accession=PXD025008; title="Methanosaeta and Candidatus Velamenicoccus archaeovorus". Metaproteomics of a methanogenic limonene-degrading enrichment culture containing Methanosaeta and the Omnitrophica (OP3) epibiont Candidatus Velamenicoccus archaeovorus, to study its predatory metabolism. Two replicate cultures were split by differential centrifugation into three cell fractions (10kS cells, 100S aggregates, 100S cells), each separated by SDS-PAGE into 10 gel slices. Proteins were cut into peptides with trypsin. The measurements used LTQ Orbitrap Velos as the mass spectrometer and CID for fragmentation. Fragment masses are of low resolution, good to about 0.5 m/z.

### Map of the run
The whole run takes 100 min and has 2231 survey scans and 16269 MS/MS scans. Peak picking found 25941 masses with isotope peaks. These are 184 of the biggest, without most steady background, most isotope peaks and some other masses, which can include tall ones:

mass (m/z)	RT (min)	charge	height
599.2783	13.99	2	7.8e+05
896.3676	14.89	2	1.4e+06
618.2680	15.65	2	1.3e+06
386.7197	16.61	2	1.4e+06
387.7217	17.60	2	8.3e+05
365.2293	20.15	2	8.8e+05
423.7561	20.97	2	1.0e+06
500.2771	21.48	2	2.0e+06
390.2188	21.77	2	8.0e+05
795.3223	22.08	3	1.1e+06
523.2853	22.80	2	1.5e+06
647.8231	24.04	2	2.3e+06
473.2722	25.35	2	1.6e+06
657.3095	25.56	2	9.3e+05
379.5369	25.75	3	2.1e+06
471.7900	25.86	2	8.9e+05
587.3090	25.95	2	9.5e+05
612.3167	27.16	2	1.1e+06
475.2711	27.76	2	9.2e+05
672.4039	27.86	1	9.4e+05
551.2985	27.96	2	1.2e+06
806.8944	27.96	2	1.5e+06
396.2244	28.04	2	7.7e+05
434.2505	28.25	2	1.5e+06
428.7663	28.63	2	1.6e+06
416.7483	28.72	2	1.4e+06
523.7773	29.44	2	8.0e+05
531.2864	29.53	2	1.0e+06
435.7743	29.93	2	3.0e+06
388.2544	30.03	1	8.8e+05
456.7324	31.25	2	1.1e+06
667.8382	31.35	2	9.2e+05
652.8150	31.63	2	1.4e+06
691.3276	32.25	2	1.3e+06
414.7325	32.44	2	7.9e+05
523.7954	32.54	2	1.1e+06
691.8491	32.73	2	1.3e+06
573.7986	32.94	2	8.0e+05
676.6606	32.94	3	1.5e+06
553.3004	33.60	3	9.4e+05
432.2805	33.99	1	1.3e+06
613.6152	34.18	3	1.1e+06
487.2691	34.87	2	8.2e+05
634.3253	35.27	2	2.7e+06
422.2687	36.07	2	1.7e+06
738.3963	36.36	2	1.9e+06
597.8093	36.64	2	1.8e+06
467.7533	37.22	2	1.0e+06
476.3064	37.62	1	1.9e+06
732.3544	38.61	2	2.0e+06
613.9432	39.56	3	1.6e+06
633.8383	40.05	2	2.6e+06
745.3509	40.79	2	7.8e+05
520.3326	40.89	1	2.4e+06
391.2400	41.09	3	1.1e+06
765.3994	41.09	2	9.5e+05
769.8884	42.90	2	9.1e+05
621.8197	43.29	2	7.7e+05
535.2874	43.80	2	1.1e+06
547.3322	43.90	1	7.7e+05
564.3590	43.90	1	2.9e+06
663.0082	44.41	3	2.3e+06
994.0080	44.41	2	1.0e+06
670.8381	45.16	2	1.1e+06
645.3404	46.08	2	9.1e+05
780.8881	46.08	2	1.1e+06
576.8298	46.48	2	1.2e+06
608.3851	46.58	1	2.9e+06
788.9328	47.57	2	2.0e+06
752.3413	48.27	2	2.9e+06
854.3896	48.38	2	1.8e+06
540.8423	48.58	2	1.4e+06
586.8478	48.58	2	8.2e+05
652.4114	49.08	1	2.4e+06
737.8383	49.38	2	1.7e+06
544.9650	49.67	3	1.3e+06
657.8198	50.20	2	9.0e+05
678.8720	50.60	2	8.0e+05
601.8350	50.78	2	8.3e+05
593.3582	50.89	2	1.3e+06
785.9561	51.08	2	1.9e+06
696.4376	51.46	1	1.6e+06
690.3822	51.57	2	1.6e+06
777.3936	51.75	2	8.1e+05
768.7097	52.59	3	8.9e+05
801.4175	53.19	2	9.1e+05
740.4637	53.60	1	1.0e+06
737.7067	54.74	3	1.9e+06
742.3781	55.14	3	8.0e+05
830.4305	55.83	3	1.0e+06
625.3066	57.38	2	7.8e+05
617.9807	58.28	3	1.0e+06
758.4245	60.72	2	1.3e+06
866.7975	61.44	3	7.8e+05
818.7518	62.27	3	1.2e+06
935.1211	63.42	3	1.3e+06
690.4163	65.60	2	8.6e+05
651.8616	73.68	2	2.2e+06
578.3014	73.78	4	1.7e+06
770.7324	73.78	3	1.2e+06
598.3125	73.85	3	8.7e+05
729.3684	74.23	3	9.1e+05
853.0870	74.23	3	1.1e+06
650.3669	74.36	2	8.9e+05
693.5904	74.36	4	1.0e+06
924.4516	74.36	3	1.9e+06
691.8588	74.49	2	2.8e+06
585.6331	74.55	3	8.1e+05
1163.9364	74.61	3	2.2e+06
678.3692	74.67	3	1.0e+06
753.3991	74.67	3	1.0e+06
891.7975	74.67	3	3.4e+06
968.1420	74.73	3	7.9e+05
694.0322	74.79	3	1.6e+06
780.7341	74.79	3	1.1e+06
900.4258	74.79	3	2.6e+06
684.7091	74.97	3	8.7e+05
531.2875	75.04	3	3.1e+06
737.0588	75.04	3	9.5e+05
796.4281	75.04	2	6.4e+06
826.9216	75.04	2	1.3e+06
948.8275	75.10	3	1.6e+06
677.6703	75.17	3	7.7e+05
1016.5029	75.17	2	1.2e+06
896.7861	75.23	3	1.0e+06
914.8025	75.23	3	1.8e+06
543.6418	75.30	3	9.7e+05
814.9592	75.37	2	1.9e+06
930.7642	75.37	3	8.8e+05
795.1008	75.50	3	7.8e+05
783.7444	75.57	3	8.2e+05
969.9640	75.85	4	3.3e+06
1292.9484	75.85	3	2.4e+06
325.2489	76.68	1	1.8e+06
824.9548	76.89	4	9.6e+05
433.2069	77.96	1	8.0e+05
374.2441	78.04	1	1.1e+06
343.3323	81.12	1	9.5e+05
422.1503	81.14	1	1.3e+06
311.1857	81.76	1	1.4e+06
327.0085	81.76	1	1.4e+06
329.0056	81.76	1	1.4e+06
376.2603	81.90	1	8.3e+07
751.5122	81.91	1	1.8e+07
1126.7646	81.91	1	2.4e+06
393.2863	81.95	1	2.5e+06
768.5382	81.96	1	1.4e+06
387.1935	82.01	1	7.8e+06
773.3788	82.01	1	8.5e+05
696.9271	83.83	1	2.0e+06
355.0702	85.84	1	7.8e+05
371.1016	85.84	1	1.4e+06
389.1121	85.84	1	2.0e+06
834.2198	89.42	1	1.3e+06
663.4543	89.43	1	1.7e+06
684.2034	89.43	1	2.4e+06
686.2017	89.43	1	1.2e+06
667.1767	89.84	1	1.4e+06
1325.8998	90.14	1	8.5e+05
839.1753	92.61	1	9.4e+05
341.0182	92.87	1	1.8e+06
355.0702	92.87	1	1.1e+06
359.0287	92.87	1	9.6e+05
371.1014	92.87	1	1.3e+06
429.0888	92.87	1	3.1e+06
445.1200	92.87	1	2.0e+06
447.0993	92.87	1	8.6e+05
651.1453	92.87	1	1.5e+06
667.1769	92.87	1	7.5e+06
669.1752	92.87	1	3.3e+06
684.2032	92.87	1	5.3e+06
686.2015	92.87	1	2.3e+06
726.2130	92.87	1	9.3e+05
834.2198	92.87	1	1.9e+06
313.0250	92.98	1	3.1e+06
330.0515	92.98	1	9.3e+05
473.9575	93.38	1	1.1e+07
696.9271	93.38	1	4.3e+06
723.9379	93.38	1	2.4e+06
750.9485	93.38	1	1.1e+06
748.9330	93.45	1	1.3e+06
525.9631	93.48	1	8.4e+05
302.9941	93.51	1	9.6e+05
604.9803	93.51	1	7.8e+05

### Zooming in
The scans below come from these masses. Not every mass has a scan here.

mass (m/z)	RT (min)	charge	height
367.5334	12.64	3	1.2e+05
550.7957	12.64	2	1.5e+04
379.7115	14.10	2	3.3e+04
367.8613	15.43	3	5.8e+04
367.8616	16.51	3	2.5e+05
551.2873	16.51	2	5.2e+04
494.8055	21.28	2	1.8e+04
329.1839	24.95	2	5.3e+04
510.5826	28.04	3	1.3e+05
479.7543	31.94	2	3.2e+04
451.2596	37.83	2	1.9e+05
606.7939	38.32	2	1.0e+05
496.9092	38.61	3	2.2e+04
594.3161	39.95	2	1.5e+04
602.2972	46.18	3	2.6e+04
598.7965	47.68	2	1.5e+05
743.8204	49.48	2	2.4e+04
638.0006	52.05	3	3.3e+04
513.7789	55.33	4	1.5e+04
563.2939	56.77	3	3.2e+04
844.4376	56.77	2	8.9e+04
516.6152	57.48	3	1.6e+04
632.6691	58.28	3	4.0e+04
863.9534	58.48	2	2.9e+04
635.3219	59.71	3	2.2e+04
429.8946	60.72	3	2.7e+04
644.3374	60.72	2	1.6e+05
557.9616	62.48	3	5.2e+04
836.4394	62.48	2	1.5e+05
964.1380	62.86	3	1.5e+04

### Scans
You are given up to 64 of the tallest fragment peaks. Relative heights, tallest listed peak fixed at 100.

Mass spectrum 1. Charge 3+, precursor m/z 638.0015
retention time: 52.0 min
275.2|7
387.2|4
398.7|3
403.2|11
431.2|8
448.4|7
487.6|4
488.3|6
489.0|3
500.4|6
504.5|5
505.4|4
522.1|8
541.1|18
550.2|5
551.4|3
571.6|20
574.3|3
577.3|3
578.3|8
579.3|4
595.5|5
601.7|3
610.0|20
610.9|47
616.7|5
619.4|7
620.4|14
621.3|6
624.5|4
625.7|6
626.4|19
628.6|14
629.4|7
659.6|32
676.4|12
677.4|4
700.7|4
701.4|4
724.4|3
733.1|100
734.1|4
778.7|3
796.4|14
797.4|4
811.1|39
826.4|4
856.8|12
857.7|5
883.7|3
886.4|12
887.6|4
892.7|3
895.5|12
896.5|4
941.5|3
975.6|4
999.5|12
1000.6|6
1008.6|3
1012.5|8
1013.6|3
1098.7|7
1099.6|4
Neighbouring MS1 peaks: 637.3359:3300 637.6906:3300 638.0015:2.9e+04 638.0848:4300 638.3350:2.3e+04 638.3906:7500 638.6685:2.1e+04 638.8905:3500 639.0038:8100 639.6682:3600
Labelled peaks:
796.4	y6
895.5	y7 +V
1008.6	y8 +I
610.0	y10²⁺ +PL
659.6	y11²⁺ +V
733.1	y12²⁺ +M(+15.99)
522.1	y13³⁺ +V
811.1	y14²⁺ +G
541.1	y14³⁺
892.7	y15²⁺ +Y
577.3	b5-H2O
578.3	b5-NH3
676.4	b6-H2O
886.4	b8-H2O
999.5	b9-H2O
579.3	b5-NH3 iso1
797.4	y6 iso1
887.6	b8-H2O iso1
896.5	y7 iso1
Hits:
1) QYGVM(+15.99)VPLIVYENDKK	0.99

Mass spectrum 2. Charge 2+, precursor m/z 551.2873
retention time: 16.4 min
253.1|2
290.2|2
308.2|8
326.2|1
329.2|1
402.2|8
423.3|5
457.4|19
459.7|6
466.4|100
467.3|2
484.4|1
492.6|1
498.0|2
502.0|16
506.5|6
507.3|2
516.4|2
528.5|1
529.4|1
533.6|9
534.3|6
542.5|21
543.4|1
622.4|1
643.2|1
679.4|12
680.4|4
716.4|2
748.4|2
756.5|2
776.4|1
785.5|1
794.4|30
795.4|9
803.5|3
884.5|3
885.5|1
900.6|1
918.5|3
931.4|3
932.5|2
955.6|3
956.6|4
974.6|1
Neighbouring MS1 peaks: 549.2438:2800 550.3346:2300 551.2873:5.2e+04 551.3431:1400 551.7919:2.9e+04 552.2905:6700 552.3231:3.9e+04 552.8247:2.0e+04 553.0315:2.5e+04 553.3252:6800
Labelled peaks:
679.4	y6
794.4	y7 +N(+0.98)
931.4	y8 +H
466.4	y8²⁺
502.0	y9²⁺ +A
308.2	b3 +VAH
423.3	b4 +N(+0.98)
884.5	b8
955.6	b9 +A
290.2	b3-H2O
542.5	prec-H2O²⁺
680.4	y6 iso1
795.4	y7 iso1
885.5	b8 iso1
932.5	y8 iso1
Hits:
1) VAHN(+0.98)GYLQAK	0.99

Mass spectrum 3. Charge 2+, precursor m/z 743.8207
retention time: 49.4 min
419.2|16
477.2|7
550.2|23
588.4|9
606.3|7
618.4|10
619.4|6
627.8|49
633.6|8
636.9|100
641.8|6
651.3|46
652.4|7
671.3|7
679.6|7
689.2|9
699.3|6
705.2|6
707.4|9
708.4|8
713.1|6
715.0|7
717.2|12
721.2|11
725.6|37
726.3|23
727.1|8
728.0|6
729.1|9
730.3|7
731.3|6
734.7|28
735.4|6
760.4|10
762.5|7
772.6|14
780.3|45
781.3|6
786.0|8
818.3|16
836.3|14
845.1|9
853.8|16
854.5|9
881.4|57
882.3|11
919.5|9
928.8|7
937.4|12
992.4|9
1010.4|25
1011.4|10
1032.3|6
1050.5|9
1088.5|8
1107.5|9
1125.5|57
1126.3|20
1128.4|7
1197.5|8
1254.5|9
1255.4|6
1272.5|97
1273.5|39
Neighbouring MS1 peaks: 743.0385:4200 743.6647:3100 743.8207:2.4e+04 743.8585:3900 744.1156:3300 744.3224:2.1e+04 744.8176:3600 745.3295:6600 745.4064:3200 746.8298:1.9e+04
Labelled peaks:
419.2	y3 +EDR
550.2	y4 +M
651.3	y5 +T
780.3	y6 +E
881.4	y7 +T
1010.4	y8 +E
1125.5	y9 +D
1272.5	y10 +F
636.9	y10²⁺
477.2	b4
606.3	b5 +E
707.4	b6 +T
836.3	b7 +E
937.4	b8 +T
1197.5	b10 +ME
992.4	y8-H2O
1107.5	y9-H2O
1254.5	y10-H2O
627.8	y10-H2O²⁺
588.4	b5-H2O
1050.5	b9-H2O
734.7	prec-H2O²⁺
652.4	y5 iso1
781.3	y6 iso1
882.3	y7 iso1
1011.4	y8 iso1
1126.3	y9 iso1
1273.5	y10 iso1
Hits:
1) TLFDETETMEDR	0.99

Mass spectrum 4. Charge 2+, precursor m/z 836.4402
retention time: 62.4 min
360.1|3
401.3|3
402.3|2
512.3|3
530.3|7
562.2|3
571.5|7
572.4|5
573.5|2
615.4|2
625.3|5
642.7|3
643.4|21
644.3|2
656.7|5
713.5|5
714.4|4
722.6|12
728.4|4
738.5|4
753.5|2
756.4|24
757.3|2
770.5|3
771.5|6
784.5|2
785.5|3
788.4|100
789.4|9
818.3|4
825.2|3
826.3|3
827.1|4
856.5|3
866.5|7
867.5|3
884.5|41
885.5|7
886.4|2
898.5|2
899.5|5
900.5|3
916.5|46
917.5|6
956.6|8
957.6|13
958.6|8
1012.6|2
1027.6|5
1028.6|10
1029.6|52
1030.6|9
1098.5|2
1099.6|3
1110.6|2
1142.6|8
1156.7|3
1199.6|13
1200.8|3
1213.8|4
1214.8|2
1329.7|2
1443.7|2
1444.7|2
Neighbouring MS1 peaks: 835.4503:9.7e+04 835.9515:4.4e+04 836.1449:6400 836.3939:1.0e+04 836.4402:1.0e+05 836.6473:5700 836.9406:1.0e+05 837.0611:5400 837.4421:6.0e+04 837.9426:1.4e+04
Labelled peaks:
562.2	y5
788.4	y7 +PE
916.5	y8 +Q
1029.6	y9 +L
1142.6	y10 +I
1199.6	y11 +G
360.1	b3 +MLD
530.3	b5 +LG
643.4	b6 +I
756.4	b7 +L
884.5	b8 +Q
1110.6	b10 +PE
898.5	y8-H2O
899.5	y8-NH3
1012.6	y9-NH3
512.3	b5-H2O
625.3	b6-H2O
738.5	b7-H2O
866.5	b8-H2O
615.4	a6
644.3	b6 iso1
757.3	b7 iso1
789.4	y7 iso1
885.5	b8 iso1
900.5	y8-NH3 iso1
917.5	y8 iso1
1030.6	y9 iso1
1200.8	y11 iso1
Hits:
1) MLDLGILQPESQTAR	0.99

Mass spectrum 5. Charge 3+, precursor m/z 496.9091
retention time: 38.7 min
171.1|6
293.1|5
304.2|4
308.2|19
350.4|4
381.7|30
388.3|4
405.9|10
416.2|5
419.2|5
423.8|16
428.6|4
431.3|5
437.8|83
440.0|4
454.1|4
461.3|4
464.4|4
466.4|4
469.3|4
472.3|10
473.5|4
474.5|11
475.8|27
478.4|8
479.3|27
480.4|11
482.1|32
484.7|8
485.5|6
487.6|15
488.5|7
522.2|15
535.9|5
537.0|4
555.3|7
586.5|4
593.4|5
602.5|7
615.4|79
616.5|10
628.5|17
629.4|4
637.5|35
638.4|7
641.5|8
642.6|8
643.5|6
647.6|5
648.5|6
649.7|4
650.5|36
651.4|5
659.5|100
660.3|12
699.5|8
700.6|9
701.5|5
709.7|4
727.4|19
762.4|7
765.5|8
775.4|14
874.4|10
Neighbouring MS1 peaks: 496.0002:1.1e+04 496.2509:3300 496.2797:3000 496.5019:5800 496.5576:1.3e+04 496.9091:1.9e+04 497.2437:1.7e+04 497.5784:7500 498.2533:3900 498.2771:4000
Labelled peaks:
304.2	y2 +ER
419.2	y3 +D
615.4	y5 +PV
308.2	y5²⁺
762.4	y6 +M(+15.99)
381.7	y6²⁺
431.3	y7²⁺ +V
628.5	b5
727.4	b6 +V
874.4	b7 +M(+15.99)
437.8	b7²⁺
535.9	b9²⁺ +PV
593.4	b10²⁺ +D
616.5	y5 iso1
629.4	b5 iso1
Hits:
1) YHLDVVM(+15.99)PVDER	0.99

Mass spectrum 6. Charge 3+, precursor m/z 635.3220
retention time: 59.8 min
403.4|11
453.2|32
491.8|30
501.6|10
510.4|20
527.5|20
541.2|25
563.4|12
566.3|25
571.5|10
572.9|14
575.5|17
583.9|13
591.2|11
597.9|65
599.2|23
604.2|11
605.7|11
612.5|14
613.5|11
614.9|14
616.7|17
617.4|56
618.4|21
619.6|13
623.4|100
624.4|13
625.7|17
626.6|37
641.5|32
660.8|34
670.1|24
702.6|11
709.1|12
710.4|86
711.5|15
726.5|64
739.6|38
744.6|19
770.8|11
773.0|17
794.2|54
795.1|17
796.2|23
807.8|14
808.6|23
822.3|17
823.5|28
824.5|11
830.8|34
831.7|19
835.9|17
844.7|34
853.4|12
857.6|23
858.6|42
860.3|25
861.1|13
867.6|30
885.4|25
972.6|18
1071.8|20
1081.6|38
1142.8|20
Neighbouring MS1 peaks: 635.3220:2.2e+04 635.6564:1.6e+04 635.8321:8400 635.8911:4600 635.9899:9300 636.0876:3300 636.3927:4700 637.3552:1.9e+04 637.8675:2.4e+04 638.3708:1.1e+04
Labelled peaks:
453.2	y3 +YDR
566.3	y4 +I
623.4	y5 +G
710.4	y6 +S
823.5	y7 +L
510.4	y9²⁺ +PV
867.6	y15²⁺
885.4	b8
491.8	b9²⁺ +P
1081.6	b10 +V
597.9	b11²⁺ +L
641.5	b12²⁺ +S
670.1	b13²⁺ +G
726.5	b14²⁺ +I
660.8	b13-H2O²⁺
624.4	y5 iso1
711.5	y6 iso1
824.5	y7 iso1
Hits:
1) AVDYIHDAPVLSGIYDR	0.99

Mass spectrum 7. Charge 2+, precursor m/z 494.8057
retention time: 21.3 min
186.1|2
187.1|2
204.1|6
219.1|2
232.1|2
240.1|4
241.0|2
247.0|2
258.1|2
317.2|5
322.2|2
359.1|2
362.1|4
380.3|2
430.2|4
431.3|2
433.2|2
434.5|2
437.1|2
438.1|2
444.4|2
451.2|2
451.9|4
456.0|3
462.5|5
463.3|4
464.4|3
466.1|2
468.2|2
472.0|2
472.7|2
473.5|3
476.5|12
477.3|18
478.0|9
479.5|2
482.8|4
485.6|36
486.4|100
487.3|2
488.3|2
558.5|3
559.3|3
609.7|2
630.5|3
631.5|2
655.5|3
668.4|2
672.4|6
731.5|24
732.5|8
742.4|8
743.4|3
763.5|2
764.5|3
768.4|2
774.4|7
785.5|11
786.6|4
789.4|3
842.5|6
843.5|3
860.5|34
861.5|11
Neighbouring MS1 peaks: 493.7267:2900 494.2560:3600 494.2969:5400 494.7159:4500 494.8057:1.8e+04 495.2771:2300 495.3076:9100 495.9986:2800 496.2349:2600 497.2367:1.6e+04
Labelled peaks:
204.1	y2 +GK
317.2	y3 +I
430.2	y4 +L
630.5	y6 +SI
731.5	y7 +T
860.5	y8 +E
559.3	b5
672.4	b6 +L
785.5	b7 +I
187.1	y2-NH3
240.1	b2-H2O
485.6	prec-H2O²⁺
431.3	y4 iso1
732.5	y7 iso1
786.6	b7 iso1
861.5	y8 iso1
Hits:
1) KETSILIGK	0.99

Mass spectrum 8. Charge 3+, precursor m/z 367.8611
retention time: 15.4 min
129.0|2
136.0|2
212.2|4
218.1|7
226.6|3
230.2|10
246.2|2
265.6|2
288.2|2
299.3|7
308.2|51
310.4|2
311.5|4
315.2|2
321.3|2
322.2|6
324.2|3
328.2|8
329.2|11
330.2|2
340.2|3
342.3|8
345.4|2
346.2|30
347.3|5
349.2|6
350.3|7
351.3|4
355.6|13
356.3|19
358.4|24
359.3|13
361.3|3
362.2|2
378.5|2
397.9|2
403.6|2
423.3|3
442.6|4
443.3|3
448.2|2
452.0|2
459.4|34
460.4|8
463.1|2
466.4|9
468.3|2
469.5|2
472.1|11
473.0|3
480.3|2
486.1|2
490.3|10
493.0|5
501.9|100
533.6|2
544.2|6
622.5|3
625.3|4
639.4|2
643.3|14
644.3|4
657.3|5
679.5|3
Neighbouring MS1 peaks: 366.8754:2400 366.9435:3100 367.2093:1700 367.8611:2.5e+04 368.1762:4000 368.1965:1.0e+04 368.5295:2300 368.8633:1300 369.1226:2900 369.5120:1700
Same neutral mass as scan 2, in a different charge state. The peaks in common include scan 2's b3, b4, y8²⁺ and y9²⁺.
Labelled peaks:
346.2	y3 +QAK
459.4	y4 +L
230.2	y4²⁺
622.5	y5 +Y
340.2	y6²⁺ +G
466.4	y8²⁺ +HN(+0.98)
501.9	y9²⁺ +A
308.2	b3 +VAH
423.3	b4 +N(+0.98)
480.3	b5 +G
643.3	b6 +Y
328.2	y3-H2O
329.2	y3-NH3
625.3	b6-H2O
460.4	y4 iso1
644.3	b6 iso1
Hits:
1) VAHN(+0.98)GYLQAK	0.98

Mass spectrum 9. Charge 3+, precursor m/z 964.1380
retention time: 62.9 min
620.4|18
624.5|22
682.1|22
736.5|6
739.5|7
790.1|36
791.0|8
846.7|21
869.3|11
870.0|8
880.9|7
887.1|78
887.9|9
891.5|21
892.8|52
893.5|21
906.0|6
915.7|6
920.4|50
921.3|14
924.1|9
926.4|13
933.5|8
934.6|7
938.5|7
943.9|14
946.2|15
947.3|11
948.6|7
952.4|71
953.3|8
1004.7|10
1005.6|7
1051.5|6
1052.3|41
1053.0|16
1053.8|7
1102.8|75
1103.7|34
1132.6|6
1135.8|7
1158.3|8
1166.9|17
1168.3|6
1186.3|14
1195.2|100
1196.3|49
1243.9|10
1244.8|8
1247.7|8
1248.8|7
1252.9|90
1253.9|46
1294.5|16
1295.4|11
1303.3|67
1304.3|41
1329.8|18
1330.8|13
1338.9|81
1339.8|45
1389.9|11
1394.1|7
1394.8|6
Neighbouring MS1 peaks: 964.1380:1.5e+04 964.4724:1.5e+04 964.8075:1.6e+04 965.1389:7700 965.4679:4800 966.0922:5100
Labelled peaks: no assignments
Hits: not identified

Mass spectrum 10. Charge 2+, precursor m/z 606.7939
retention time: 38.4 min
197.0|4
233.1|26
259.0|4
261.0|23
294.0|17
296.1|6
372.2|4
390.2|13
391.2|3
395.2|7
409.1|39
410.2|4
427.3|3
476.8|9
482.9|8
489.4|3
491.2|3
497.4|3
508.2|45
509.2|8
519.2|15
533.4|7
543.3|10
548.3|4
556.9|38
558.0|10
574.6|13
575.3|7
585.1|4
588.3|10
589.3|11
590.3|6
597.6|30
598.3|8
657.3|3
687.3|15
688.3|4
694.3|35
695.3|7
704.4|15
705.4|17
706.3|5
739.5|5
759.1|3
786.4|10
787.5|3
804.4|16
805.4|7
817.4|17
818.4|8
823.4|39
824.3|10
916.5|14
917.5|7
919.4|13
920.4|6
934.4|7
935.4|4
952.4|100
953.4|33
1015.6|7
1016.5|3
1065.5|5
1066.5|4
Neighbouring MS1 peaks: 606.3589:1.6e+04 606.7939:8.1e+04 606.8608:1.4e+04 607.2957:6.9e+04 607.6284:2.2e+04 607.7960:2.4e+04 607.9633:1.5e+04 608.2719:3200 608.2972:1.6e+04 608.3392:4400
Labelled peaks:
294.0	y2 +M(+15.99)K
409.1	y3 +D
508.2	y4 +V
694.3	y6 +SV
823.4	y7 +E
952.4	y8 +E
476.8	y8²⁺
1065.5	y9 +L
533.4	y9²⁺
261.0	b2 +FL
390.2	b3 +E
519.2	b4 +E
705.4	b6 +SV
804.4	b7 +V
919.4	b8 +D
1066.5	b9 +M(+15.99)
589.3	y5-H2O
934.4	y8-H2O
372.2	b3-H2O
588.3	b5-H2O
687.3	b6-H2O
786.4	b7-H2O
233.1	a2
597.6	prec-H2O²⁺
410.2	y3 iso1
509.2	y4 iso1
688.3	b6-H2O iso1
695.3	y6 iso1
706.3	b6 iso1
787.5	b7-H2O iso1
824.3	y7 iso1
920.4	b8 iso1
953.4	y8 iso1
Hits:
1) FLEESVVDM(+15.99)K	0.99

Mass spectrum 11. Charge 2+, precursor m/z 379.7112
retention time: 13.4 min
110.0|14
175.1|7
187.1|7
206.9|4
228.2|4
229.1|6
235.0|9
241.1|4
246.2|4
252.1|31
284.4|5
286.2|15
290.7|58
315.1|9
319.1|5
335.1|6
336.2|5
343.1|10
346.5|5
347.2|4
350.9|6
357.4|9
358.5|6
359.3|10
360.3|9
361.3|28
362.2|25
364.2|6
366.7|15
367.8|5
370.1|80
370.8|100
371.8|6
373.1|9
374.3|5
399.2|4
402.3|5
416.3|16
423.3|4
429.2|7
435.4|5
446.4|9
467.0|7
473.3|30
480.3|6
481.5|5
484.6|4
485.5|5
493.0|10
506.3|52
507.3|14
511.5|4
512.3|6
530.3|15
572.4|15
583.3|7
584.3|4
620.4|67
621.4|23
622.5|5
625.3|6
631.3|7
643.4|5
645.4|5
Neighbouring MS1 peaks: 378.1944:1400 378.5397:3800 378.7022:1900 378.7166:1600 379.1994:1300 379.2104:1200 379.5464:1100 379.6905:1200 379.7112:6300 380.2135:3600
Labelled peaks:
175.1	y1 +R
402.3	y3 +QV
473.3	y4 +A
572.4	y5 +V
643.4	y6 +A
187.1	b2 +DA
286.2	b3 +V
357.4	b4 +A
370.8	prec-H2O²⁺
Hits:
1) DAVAQVR	0.65
2) DLGLNAR	0.10

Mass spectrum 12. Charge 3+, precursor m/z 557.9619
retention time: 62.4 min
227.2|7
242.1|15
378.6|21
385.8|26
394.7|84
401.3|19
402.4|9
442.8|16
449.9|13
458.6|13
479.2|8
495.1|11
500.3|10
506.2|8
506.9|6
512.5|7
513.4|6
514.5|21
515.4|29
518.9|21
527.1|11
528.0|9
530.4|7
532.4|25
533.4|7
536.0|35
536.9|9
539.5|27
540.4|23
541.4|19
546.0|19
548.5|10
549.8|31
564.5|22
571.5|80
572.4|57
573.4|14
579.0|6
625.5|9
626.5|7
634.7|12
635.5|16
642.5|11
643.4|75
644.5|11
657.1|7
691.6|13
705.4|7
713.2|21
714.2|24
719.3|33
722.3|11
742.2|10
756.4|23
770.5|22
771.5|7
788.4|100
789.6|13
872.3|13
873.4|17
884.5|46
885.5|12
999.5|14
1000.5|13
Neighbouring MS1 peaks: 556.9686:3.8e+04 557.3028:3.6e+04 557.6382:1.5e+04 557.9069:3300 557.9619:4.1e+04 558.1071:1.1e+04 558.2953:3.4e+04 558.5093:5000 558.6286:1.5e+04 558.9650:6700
The same neutral mass as scan 4, in a different charge state and at about the same time. Recurring here: scan 4's b5, b6, b7, b8 and y7.
Labelled peaks:
788.4	y7
394.7	y7²⁺
458.6	y8²⁺ +Q
515.4	y9²⁺ +L
657.1	y12²⁺ +LGI
530.4	b5
643.4	b6 +I
756.4	b7 +L
884.5	b8 +Q
442.8	b8²⁺
227.2	b2-H2O
714.2	b13²⁺ or y13²⁺
644.5	b6 iso1
789.6	y7 iso1
885.5	b8 iso1
Hits:
1) MLDLGILQPESQTAR	0.99

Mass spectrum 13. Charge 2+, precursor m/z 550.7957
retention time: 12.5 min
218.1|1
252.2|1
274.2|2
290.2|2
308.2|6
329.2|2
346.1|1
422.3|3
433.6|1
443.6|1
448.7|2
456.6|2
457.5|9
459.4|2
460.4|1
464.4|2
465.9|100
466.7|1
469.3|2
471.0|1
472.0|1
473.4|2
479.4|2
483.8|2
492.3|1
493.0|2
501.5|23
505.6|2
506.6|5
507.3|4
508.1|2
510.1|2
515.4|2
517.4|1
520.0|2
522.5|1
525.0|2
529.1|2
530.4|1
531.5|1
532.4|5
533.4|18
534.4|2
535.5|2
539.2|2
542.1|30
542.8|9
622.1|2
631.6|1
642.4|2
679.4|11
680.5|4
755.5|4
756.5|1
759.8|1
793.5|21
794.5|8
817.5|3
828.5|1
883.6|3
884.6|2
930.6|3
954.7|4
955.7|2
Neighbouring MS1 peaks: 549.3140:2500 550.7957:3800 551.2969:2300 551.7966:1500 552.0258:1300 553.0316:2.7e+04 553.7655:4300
Relative to scan 2, the neutral mass is about 0.98 Da lighter. The peaks in common include scan 2's b3, y6, y8²⁺ and y9²⁺.
Labelled peaks:
459.4	y4
679.4	y6 +GY
793.5	y7 +N
930.6	y8 +H
465.9	y8²⁺
501.5	y9²⁺ +A
308.2	b3 +VAH
422.3	b4 +N
479.4	b5 +G
642.4	b6 +Y
755.5	b7 +L
883.6	b8 +Q
954.7	b9 +A
542.1	prec-H2O²⁺
680.5	y6 iso1
756.5	b7 iso1
794.5	y7 iso1
884.6	b8 iso1
955.7	b9 iso1
Hits:
1) VAHNGYLQAK	0.99

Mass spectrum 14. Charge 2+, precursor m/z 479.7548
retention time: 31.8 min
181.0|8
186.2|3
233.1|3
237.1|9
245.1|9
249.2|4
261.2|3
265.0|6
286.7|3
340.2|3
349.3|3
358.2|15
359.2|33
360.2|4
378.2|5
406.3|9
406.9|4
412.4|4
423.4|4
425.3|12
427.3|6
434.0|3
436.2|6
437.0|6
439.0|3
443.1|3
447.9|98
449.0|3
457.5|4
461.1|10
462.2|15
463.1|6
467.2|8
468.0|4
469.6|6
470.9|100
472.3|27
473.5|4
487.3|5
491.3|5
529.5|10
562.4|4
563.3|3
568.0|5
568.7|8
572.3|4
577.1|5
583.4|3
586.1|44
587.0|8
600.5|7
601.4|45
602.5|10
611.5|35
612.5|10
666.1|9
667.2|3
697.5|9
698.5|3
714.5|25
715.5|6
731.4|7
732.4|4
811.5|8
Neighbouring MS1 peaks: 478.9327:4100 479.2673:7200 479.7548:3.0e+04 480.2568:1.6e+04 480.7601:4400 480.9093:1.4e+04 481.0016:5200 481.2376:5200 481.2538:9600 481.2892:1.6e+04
Labelled peaks:
359.2	y3 +PRS
472.3	y4 +L
601.4	y5 +E
714.5	y6 +L
811.5	y7 +P
406.3	y7²⁺
245.1	b2 +M(+15.99)P
358.2	b3 +L
487.3	b4 +E
600.5	b5 +L
340.2	b3-H2O
572.3	a5
697.5	b6 or y6-NH3
470.9	prec-H2O²⁺
360.2	y3 iso1
473.5	y4 iso1
602.5	y5 iso1
715.5	y6 iso1
Hits:
1) M(+15.99)PLELPRS	0.90

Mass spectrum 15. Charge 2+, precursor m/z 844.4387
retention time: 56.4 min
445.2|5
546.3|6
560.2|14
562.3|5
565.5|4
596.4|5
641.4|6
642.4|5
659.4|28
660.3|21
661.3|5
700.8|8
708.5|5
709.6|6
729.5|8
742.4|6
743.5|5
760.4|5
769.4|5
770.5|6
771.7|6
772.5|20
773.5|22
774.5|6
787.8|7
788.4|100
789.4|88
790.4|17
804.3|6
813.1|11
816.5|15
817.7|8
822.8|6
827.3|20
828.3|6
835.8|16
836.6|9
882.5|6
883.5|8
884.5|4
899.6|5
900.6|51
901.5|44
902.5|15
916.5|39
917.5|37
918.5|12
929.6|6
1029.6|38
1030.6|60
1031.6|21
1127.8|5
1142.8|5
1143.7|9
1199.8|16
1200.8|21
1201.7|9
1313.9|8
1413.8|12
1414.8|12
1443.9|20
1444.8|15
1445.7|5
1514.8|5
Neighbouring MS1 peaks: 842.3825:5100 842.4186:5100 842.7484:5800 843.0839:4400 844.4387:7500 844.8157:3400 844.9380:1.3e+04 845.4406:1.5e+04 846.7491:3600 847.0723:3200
Compared with scan 4, the neutral mass is about 16.00 Da heavier. Shared peaks include that scan's y5, y7, y8, y9, y10 and y11. Moved by the same mass: that scan's b5 to 546.3, b6 to 659.4, b7 to 772.5, b8 to 900.6.
Labelled peaks:
562.3	y5
788.4	y7 +PE
916.5	y8 +Q
1029.6	y9 +L
1142.8	y10 +I
1199.8	y11 +G
546.3	b5
659.4	b6 +I
772.5	b7 +L
900.6	b8 +Q
770.5	y7-H2O
899.6	y8-NH3
641.4	b6-H2O
882.5	b8-H2O
883.5	b8-NH3
835.8	prec-H2O²⁺
884.5	b8-NH3 iso1
Hits:
1) M(+15.99)LDLGILQPESQTAR	0.99

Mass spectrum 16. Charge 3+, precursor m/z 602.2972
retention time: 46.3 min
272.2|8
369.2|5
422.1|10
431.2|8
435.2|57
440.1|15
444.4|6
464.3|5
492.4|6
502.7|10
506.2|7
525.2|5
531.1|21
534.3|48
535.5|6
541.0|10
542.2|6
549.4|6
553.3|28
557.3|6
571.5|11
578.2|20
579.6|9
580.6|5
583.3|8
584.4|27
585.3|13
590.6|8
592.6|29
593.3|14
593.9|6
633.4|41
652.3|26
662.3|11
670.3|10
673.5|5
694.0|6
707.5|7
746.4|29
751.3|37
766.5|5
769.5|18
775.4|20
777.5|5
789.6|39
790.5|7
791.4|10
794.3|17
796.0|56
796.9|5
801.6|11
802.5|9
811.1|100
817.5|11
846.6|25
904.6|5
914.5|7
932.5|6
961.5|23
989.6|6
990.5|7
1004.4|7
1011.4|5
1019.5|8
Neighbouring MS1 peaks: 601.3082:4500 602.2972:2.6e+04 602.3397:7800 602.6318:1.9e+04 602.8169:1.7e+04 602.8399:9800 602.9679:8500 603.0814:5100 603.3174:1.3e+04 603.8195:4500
Labelled peaks:
431.2	y4
578.2	y5 +F
707.5	y6 +E
794.3	y7 +S
1004.4	y9 +PL
502.7	y9²⁺
694.0	y12²⁺ +NHM
775.4	y13²⁺ +Y
811.1	y14²⁺ +A
846.6	y15²⁺ +A
670.3	b6
1011.4	b9 +MPL
506.2	b9²⁺
652.3	b6-H2O
541.0	b10-H2O²⁺ or y14³⁺
Hits:
1) LAAYNHMPLSEFNAAR	0.99

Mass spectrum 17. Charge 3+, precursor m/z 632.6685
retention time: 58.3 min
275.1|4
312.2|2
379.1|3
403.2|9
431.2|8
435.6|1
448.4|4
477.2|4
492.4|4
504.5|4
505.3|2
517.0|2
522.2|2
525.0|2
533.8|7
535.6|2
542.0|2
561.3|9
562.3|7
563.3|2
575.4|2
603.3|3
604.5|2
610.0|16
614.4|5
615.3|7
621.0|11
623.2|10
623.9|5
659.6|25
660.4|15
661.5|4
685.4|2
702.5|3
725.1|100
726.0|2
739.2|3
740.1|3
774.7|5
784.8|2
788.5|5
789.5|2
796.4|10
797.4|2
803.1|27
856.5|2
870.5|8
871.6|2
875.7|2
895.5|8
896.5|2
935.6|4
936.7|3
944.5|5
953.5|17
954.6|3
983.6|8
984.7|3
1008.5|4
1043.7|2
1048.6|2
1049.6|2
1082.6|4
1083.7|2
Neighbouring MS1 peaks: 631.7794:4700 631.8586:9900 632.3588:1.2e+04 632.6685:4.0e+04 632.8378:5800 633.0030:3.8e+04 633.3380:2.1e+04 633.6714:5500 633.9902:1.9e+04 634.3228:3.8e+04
Compared with scan 1, the neutral mass is about 16.00 Da lighter. Recurring here: that scan's y6, y7, y8, y10²⁺ and y11²⁺. Shifted by that mass, divided by the ion's charge: that scan's y12²⁺ to 725.1, y14²⁺ to 803.1.
Labelled peaks:
796.4	y6
895.5	y7 +V
1008.5	y8 +I
610.0	y10²⁺ +PL
659.6	y11²⁺ +V
725.1	y12²⁺ +M
774.7	y13²⁺ +V
803.1	y14²⁺ +G
615.3	y5-H2O
431.2	b4-NH3
870.5	b8-H2O
983.6	b9-H2O
1082.6	b10-H2O
623.2	b11-H2O²⁺
561.3	y9²⁺ or b5-H2O
797.4	y6 iso1
871.6	b8-H2O iso1
896.5	y7 iso1
984.7	b9-H2O iso1
1083.7	b10-H2O iso1
Hits:
1) QYGVMVPLIVYENDKK	0.99

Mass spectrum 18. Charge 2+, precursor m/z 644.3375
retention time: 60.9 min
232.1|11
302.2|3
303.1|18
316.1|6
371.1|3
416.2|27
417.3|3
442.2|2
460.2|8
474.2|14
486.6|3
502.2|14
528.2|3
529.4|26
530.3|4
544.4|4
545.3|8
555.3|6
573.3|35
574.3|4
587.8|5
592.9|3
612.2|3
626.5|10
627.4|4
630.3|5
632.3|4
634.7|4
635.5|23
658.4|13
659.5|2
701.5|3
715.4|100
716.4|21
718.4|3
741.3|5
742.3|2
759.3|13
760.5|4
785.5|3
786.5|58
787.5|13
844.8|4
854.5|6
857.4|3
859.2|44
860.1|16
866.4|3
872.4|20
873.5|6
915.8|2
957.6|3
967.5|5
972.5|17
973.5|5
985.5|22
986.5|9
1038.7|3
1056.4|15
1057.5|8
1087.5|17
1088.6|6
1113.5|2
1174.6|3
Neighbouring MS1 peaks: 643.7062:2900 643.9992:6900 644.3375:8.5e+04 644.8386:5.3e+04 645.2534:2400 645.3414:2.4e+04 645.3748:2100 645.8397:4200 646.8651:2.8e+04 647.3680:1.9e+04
Labelled peaks:
232.1	y2 +GR
303.1	y3 +A
416.2	y4 +L
529.4	y5 +I
658.4	y6 +E
715.4	y7 +G
786.5	y8 +A
972.5	y9 +W
1087.5	y10 +D
544.4	y10²⁺
1174.6	y11 +S
587.8	y11²⁺
316.1	b3 +LSD
502.2	b4 +W
573.3	b5 +A
630.3	b6 +G
759.3	b7 +E
872.4	b8 +I
985.5	b9 +L
1056.4	b10 +A
1113.5	b11 +G
555.3	b5-H2O
612.2	b6-H2O
741.3	b7-H2O
854.5	b8-H2O
967.5	b9-H2O
474.2	a4
545.3	a5
635.5	prec-H2O²⁺
417.3	y4 iso1
530.3	y5 iso1
574.3	b5 iso1
659.5	y6 iso1
716.4	y7 iso1
742.3	b7-H2O iso1
760.5	b7 iso1
787.5	y8 iso1
873.5	b8 iso1
973.5	y9 iso1
986.5	b9 iso1
1057.5	b10 iso1
1088.6	y10 iso1
Hits:
1) LSDWAGEILAGR	0.99

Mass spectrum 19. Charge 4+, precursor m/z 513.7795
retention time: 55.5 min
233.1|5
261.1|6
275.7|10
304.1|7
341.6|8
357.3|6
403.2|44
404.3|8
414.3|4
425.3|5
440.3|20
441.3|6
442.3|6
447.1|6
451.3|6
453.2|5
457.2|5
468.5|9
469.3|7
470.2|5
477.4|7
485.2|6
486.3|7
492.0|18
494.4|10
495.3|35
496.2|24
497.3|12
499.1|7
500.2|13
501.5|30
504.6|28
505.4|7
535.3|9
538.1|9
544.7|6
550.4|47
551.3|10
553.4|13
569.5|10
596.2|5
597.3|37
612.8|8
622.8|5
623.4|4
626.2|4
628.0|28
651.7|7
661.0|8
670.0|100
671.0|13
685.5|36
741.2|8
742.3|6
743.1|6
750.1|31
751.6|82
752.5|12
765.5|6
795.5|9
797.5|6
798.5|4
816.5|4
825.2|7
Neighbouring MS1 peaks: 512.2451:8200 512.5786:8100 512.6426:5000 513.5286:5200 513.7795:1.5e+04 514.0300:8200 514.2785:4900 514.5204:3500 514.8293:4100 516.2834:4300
Labelled peaks:
304.1	y2 +ER
403.2	y3 +V
550.4	y4 +F
275.7	y4²⁺
628.0	y10²⁺
685.5	y11²⁺ +D
750.1	y12²⁺ +E
538.1	y13³⁺ +L
440.3	b4
553.4	b5 +L
797.5	b7 +ED
492.0	b9²⁺ +GK
670.0	b12²⁺ +LEN
751.6	b13²⁺ +Y
501.5	b13³⁺
535.3	y8²⁺ or b5-H2O
404.3	y3 iso1
441.3	b4 iso1
551.3	y4 iso1
Hits:
1) RVAILEDGKLENYFVER via the M+1 peak	0.99

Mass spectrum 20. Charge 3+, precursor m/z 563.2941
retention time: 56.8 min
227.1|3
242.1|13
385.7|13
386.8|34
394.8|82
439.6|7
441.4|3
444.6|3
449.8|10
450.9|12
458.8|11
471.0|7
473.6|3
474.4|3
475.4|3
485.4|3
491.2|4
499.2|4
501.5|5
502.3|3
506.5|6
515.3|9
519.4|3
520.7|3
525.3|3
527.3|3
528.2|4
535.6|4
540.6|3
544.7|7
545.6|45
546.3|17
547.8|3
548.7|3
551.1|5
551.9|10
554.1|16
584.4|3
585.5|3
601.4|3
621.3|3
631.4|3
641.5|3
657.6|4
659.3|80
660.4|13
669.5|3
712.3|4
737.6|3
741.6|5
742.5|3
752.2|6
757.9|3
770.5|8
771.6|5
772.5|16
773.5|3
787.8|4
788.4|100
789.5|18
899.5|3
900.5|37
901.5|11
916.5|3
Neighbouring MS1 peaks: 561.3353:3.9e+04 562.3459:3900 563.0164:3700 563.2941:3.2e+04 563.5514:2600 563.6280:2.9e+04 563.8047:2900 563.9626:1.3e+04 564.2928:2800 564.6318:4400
The same neutral mass as scan 15, at another charge and at about the same time. Recurring here: scan 15's b5, b6, b7, b8, y7 and y8.
Labelled peaks:
475.4	y4
788.4	y7 +PES
394.8	y7²⁺
916.5	y8 +Q
458.8	y8²⁺
515.3	y9²⁺ +L
546.3	b5
659.3	b6 +I
772.5	b7 +L
386.8	b7²⁺
900.5	b8 +Q
450.9	b8²⁺
770.5	y7-H2O
385.7	y7-H2O²⁺
449.8	y8-H2O²⁺
528.2	b5-H2O
660.4	b6 iso1
771.6	y7-H2O iso1
773.5	b7 iso1
789.5	y7 iso1
901.5	b8 iso1
Hits:
1) M(+15.99)LDLGILQPESQTAR	0.90

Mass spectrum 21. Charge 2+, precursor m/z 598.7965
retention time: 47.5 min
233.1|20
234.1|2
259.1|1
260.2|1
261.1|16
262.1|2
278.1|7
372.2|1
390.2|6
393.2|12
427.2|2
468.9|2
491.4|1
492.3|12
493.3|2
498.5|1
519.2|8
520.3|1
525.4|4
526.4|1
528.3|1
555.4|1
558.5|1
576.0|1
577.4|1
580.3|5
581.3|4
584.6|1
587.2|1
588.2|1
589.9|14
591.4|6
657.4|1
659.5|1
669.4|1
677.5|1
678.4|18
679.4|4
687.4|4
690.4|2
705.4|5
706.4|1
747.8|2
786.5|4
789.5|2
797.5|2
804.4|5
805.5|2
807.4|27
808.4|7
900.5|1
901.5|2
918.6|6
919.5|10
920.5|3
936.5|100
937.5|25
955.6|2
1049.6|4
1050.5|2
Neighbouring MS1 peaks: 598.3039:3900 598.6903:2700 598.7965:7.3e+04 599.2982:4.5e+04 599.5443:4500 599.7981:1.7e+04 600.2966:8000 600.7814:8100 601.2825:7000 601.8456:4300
Relative to scan 10, this peptide measures about 15.99 Da lighter. Shared peaks include that scan's b3, b4, b6, b7 and b8. Moved by the same mass: that scan's y2 to 278.1, y3 to 393.2, y4 to 492.3, y6 to 678.4, y7 to 807.4.
Labelled peaks:
278.1	y2 +MK
393.2	y3 +D
492.3	y4 +V
591.4	y5 +V
678.4	y6 +S
807.4	y7 +E
936.5	y8 +E
468.9	y8²⁺
1049.6	y9 +L
525.4	y9²⁺
390.2	b3 +FLE
519.2	b4 +E
705.4	b6 +SV
804.4	b7 +V
919.5	b8 +D
789.5	y7-H2O
918.6	y8-H2O
687.4	b6-H2O
786.5	b7-H2O
233.1	a2
261.1	b2 or y2-NH3
589.9	prec-H2O²⁺
493.3	y4 iso1
520.3	b4 iso1
679.4	y6 iso1
706.4	b6 iso1
805.5	b7 iso1
808.4	y7 iso1
920.5	b8 iso1
937.5	y8 iso1
Hits:
1) FLEESVVDMK	0.99

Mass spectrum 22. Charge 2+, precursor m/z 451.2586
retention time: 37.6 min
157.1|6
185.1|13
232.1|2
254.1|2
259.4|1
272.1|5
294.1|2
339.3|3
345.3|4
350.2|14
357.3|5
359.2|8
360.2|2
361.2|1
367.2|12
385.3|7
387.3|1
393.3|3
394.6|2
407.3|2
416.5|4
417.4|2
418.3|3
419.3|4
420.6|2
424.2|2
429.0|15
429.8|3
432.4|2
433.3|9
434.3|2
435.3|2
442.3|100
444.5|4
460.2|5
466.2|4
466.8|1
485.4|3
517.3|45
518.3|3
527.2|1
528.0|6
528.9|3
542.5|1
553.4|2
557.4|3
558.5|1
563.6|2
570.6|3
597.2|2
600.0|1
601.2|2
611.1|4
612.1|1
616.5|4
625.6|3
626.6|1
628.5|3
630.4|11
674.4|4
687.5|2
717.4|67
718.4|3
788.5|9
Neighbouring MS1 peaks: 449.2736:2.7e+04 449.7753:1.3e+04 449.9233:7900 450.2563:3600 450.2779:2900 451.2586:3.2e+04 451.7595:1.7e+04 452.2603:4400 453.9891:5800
Labelled peaks:
345.3	y3 +LGR
460.2	y4 +D
517.3	y5 +G
630.4	y6 +L
717.4	y7 +S
359.2	y7²⁺
788.5	y8 +A
185.1	b2 +IA
385.3	b4 +SL
557.4	b6 +GD
350.2	y7-H2O²⁺
254.1	b3-H2O
367.2	b4-H2O
357.3	a4
518.3	y5 iso1
558.5	b6 iso1
718.4	y7 iso1
Hits:
1) IASLGDLGR	0.99

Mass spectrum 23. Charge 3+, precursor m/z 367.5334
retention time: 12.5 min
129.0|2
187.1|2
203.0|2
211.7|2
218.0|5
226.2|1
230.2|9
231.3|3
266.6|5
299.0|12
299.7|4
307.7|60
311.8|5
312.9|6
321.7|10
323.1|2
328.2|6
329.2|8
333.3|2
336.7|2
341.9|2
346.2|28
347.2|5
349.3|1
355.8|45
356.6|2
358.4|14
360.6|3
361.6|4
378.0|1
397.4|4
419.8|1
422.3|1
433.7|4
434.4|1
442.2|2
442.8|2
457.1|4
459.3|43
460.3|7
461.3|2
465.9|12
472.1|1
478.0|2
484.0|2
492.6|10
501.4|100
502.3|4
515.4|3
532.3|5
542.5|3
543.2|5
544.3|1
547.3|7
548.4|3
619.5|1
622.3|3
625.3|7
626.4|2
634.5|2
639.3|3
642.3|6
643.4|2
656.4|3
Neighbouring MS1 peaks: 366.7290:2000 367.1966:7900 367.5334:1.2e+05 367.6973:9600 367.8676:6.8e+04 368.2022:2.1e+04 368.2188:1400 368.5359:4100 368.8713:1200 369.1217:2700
The same neutral mass as scan 13, in a different charge state and at about the same time. Recurring here: scan 13's b6, y4, y8²⁺ and y9²⁺.
Labelled peaks:
346.2	y3 +QAK
459.3	y4 +L
230.2	y4²⁺
622.3	y5 +Y
311.8	y5²⁺
397.4	y7²⁺ +NG
465.9	y8²⁺ +H
501.4	y9²⁺ +A
642.3	b6
321.7	b6²⁺
328.2	y3-H2O
329.2	y3-NH3
460.3	y4 iso1
643.4	b6 iso1
Hits:
1) VAHNGYLQAK	0.99

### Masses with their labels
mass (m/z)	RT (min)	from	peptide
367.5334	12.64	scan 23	VAHNGYLQAK
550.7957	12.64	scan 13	VAHNGYLQAK
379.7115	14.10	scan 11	DAVAQVR (uncertain)
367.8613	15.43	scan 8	VAHN(+0.98)GYLQAK
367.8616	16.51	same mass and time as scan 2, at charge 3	VAHN(+0.98)GYLQAK
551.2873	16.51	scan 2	VAHN(+0.98)GYLQAK
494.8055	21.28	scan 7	KETSILIGK
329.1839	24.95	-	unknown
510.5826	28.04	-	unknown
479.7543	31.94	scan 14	M(+15.99)PLELPRS
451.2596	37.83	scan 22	IASLGDLGR
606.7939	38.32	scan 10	FLEESVVDM(+15.99)K
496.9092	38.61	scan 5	YHLDVVM(+15.99)PVDER
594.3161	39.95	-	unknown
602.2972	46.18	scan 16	LAAYNHMPLSEFNAAR
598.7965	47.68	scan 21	FLEESVVDMK
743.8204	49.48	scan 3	TLFDETETMEDR
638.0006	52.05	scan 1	QYGVM(+15.99)VPLIVYENDKK
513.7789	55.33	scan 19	RVAILEDGKLENYFVER via the M+1 peak
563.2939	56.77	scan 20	M(+15.99)LDLGILQPESQTAR
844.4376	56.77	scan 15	M(+15.99)LDLGILQPESQTAR
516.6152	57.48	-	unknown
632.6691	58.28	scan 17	QYGVMVPLIVYENDKK
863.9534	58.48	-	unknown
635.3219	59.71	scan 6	AVDYIHDAPVLSGIYDR
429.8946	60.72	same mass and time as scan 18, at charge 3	LSDWAGEILAGR
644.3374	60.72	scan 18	LSDWAGEILAGR
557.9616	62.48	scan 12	MLDLGILQPESQTAR
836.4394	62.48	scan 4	MLDLGILQPESQTAR
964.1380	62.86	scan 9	unknown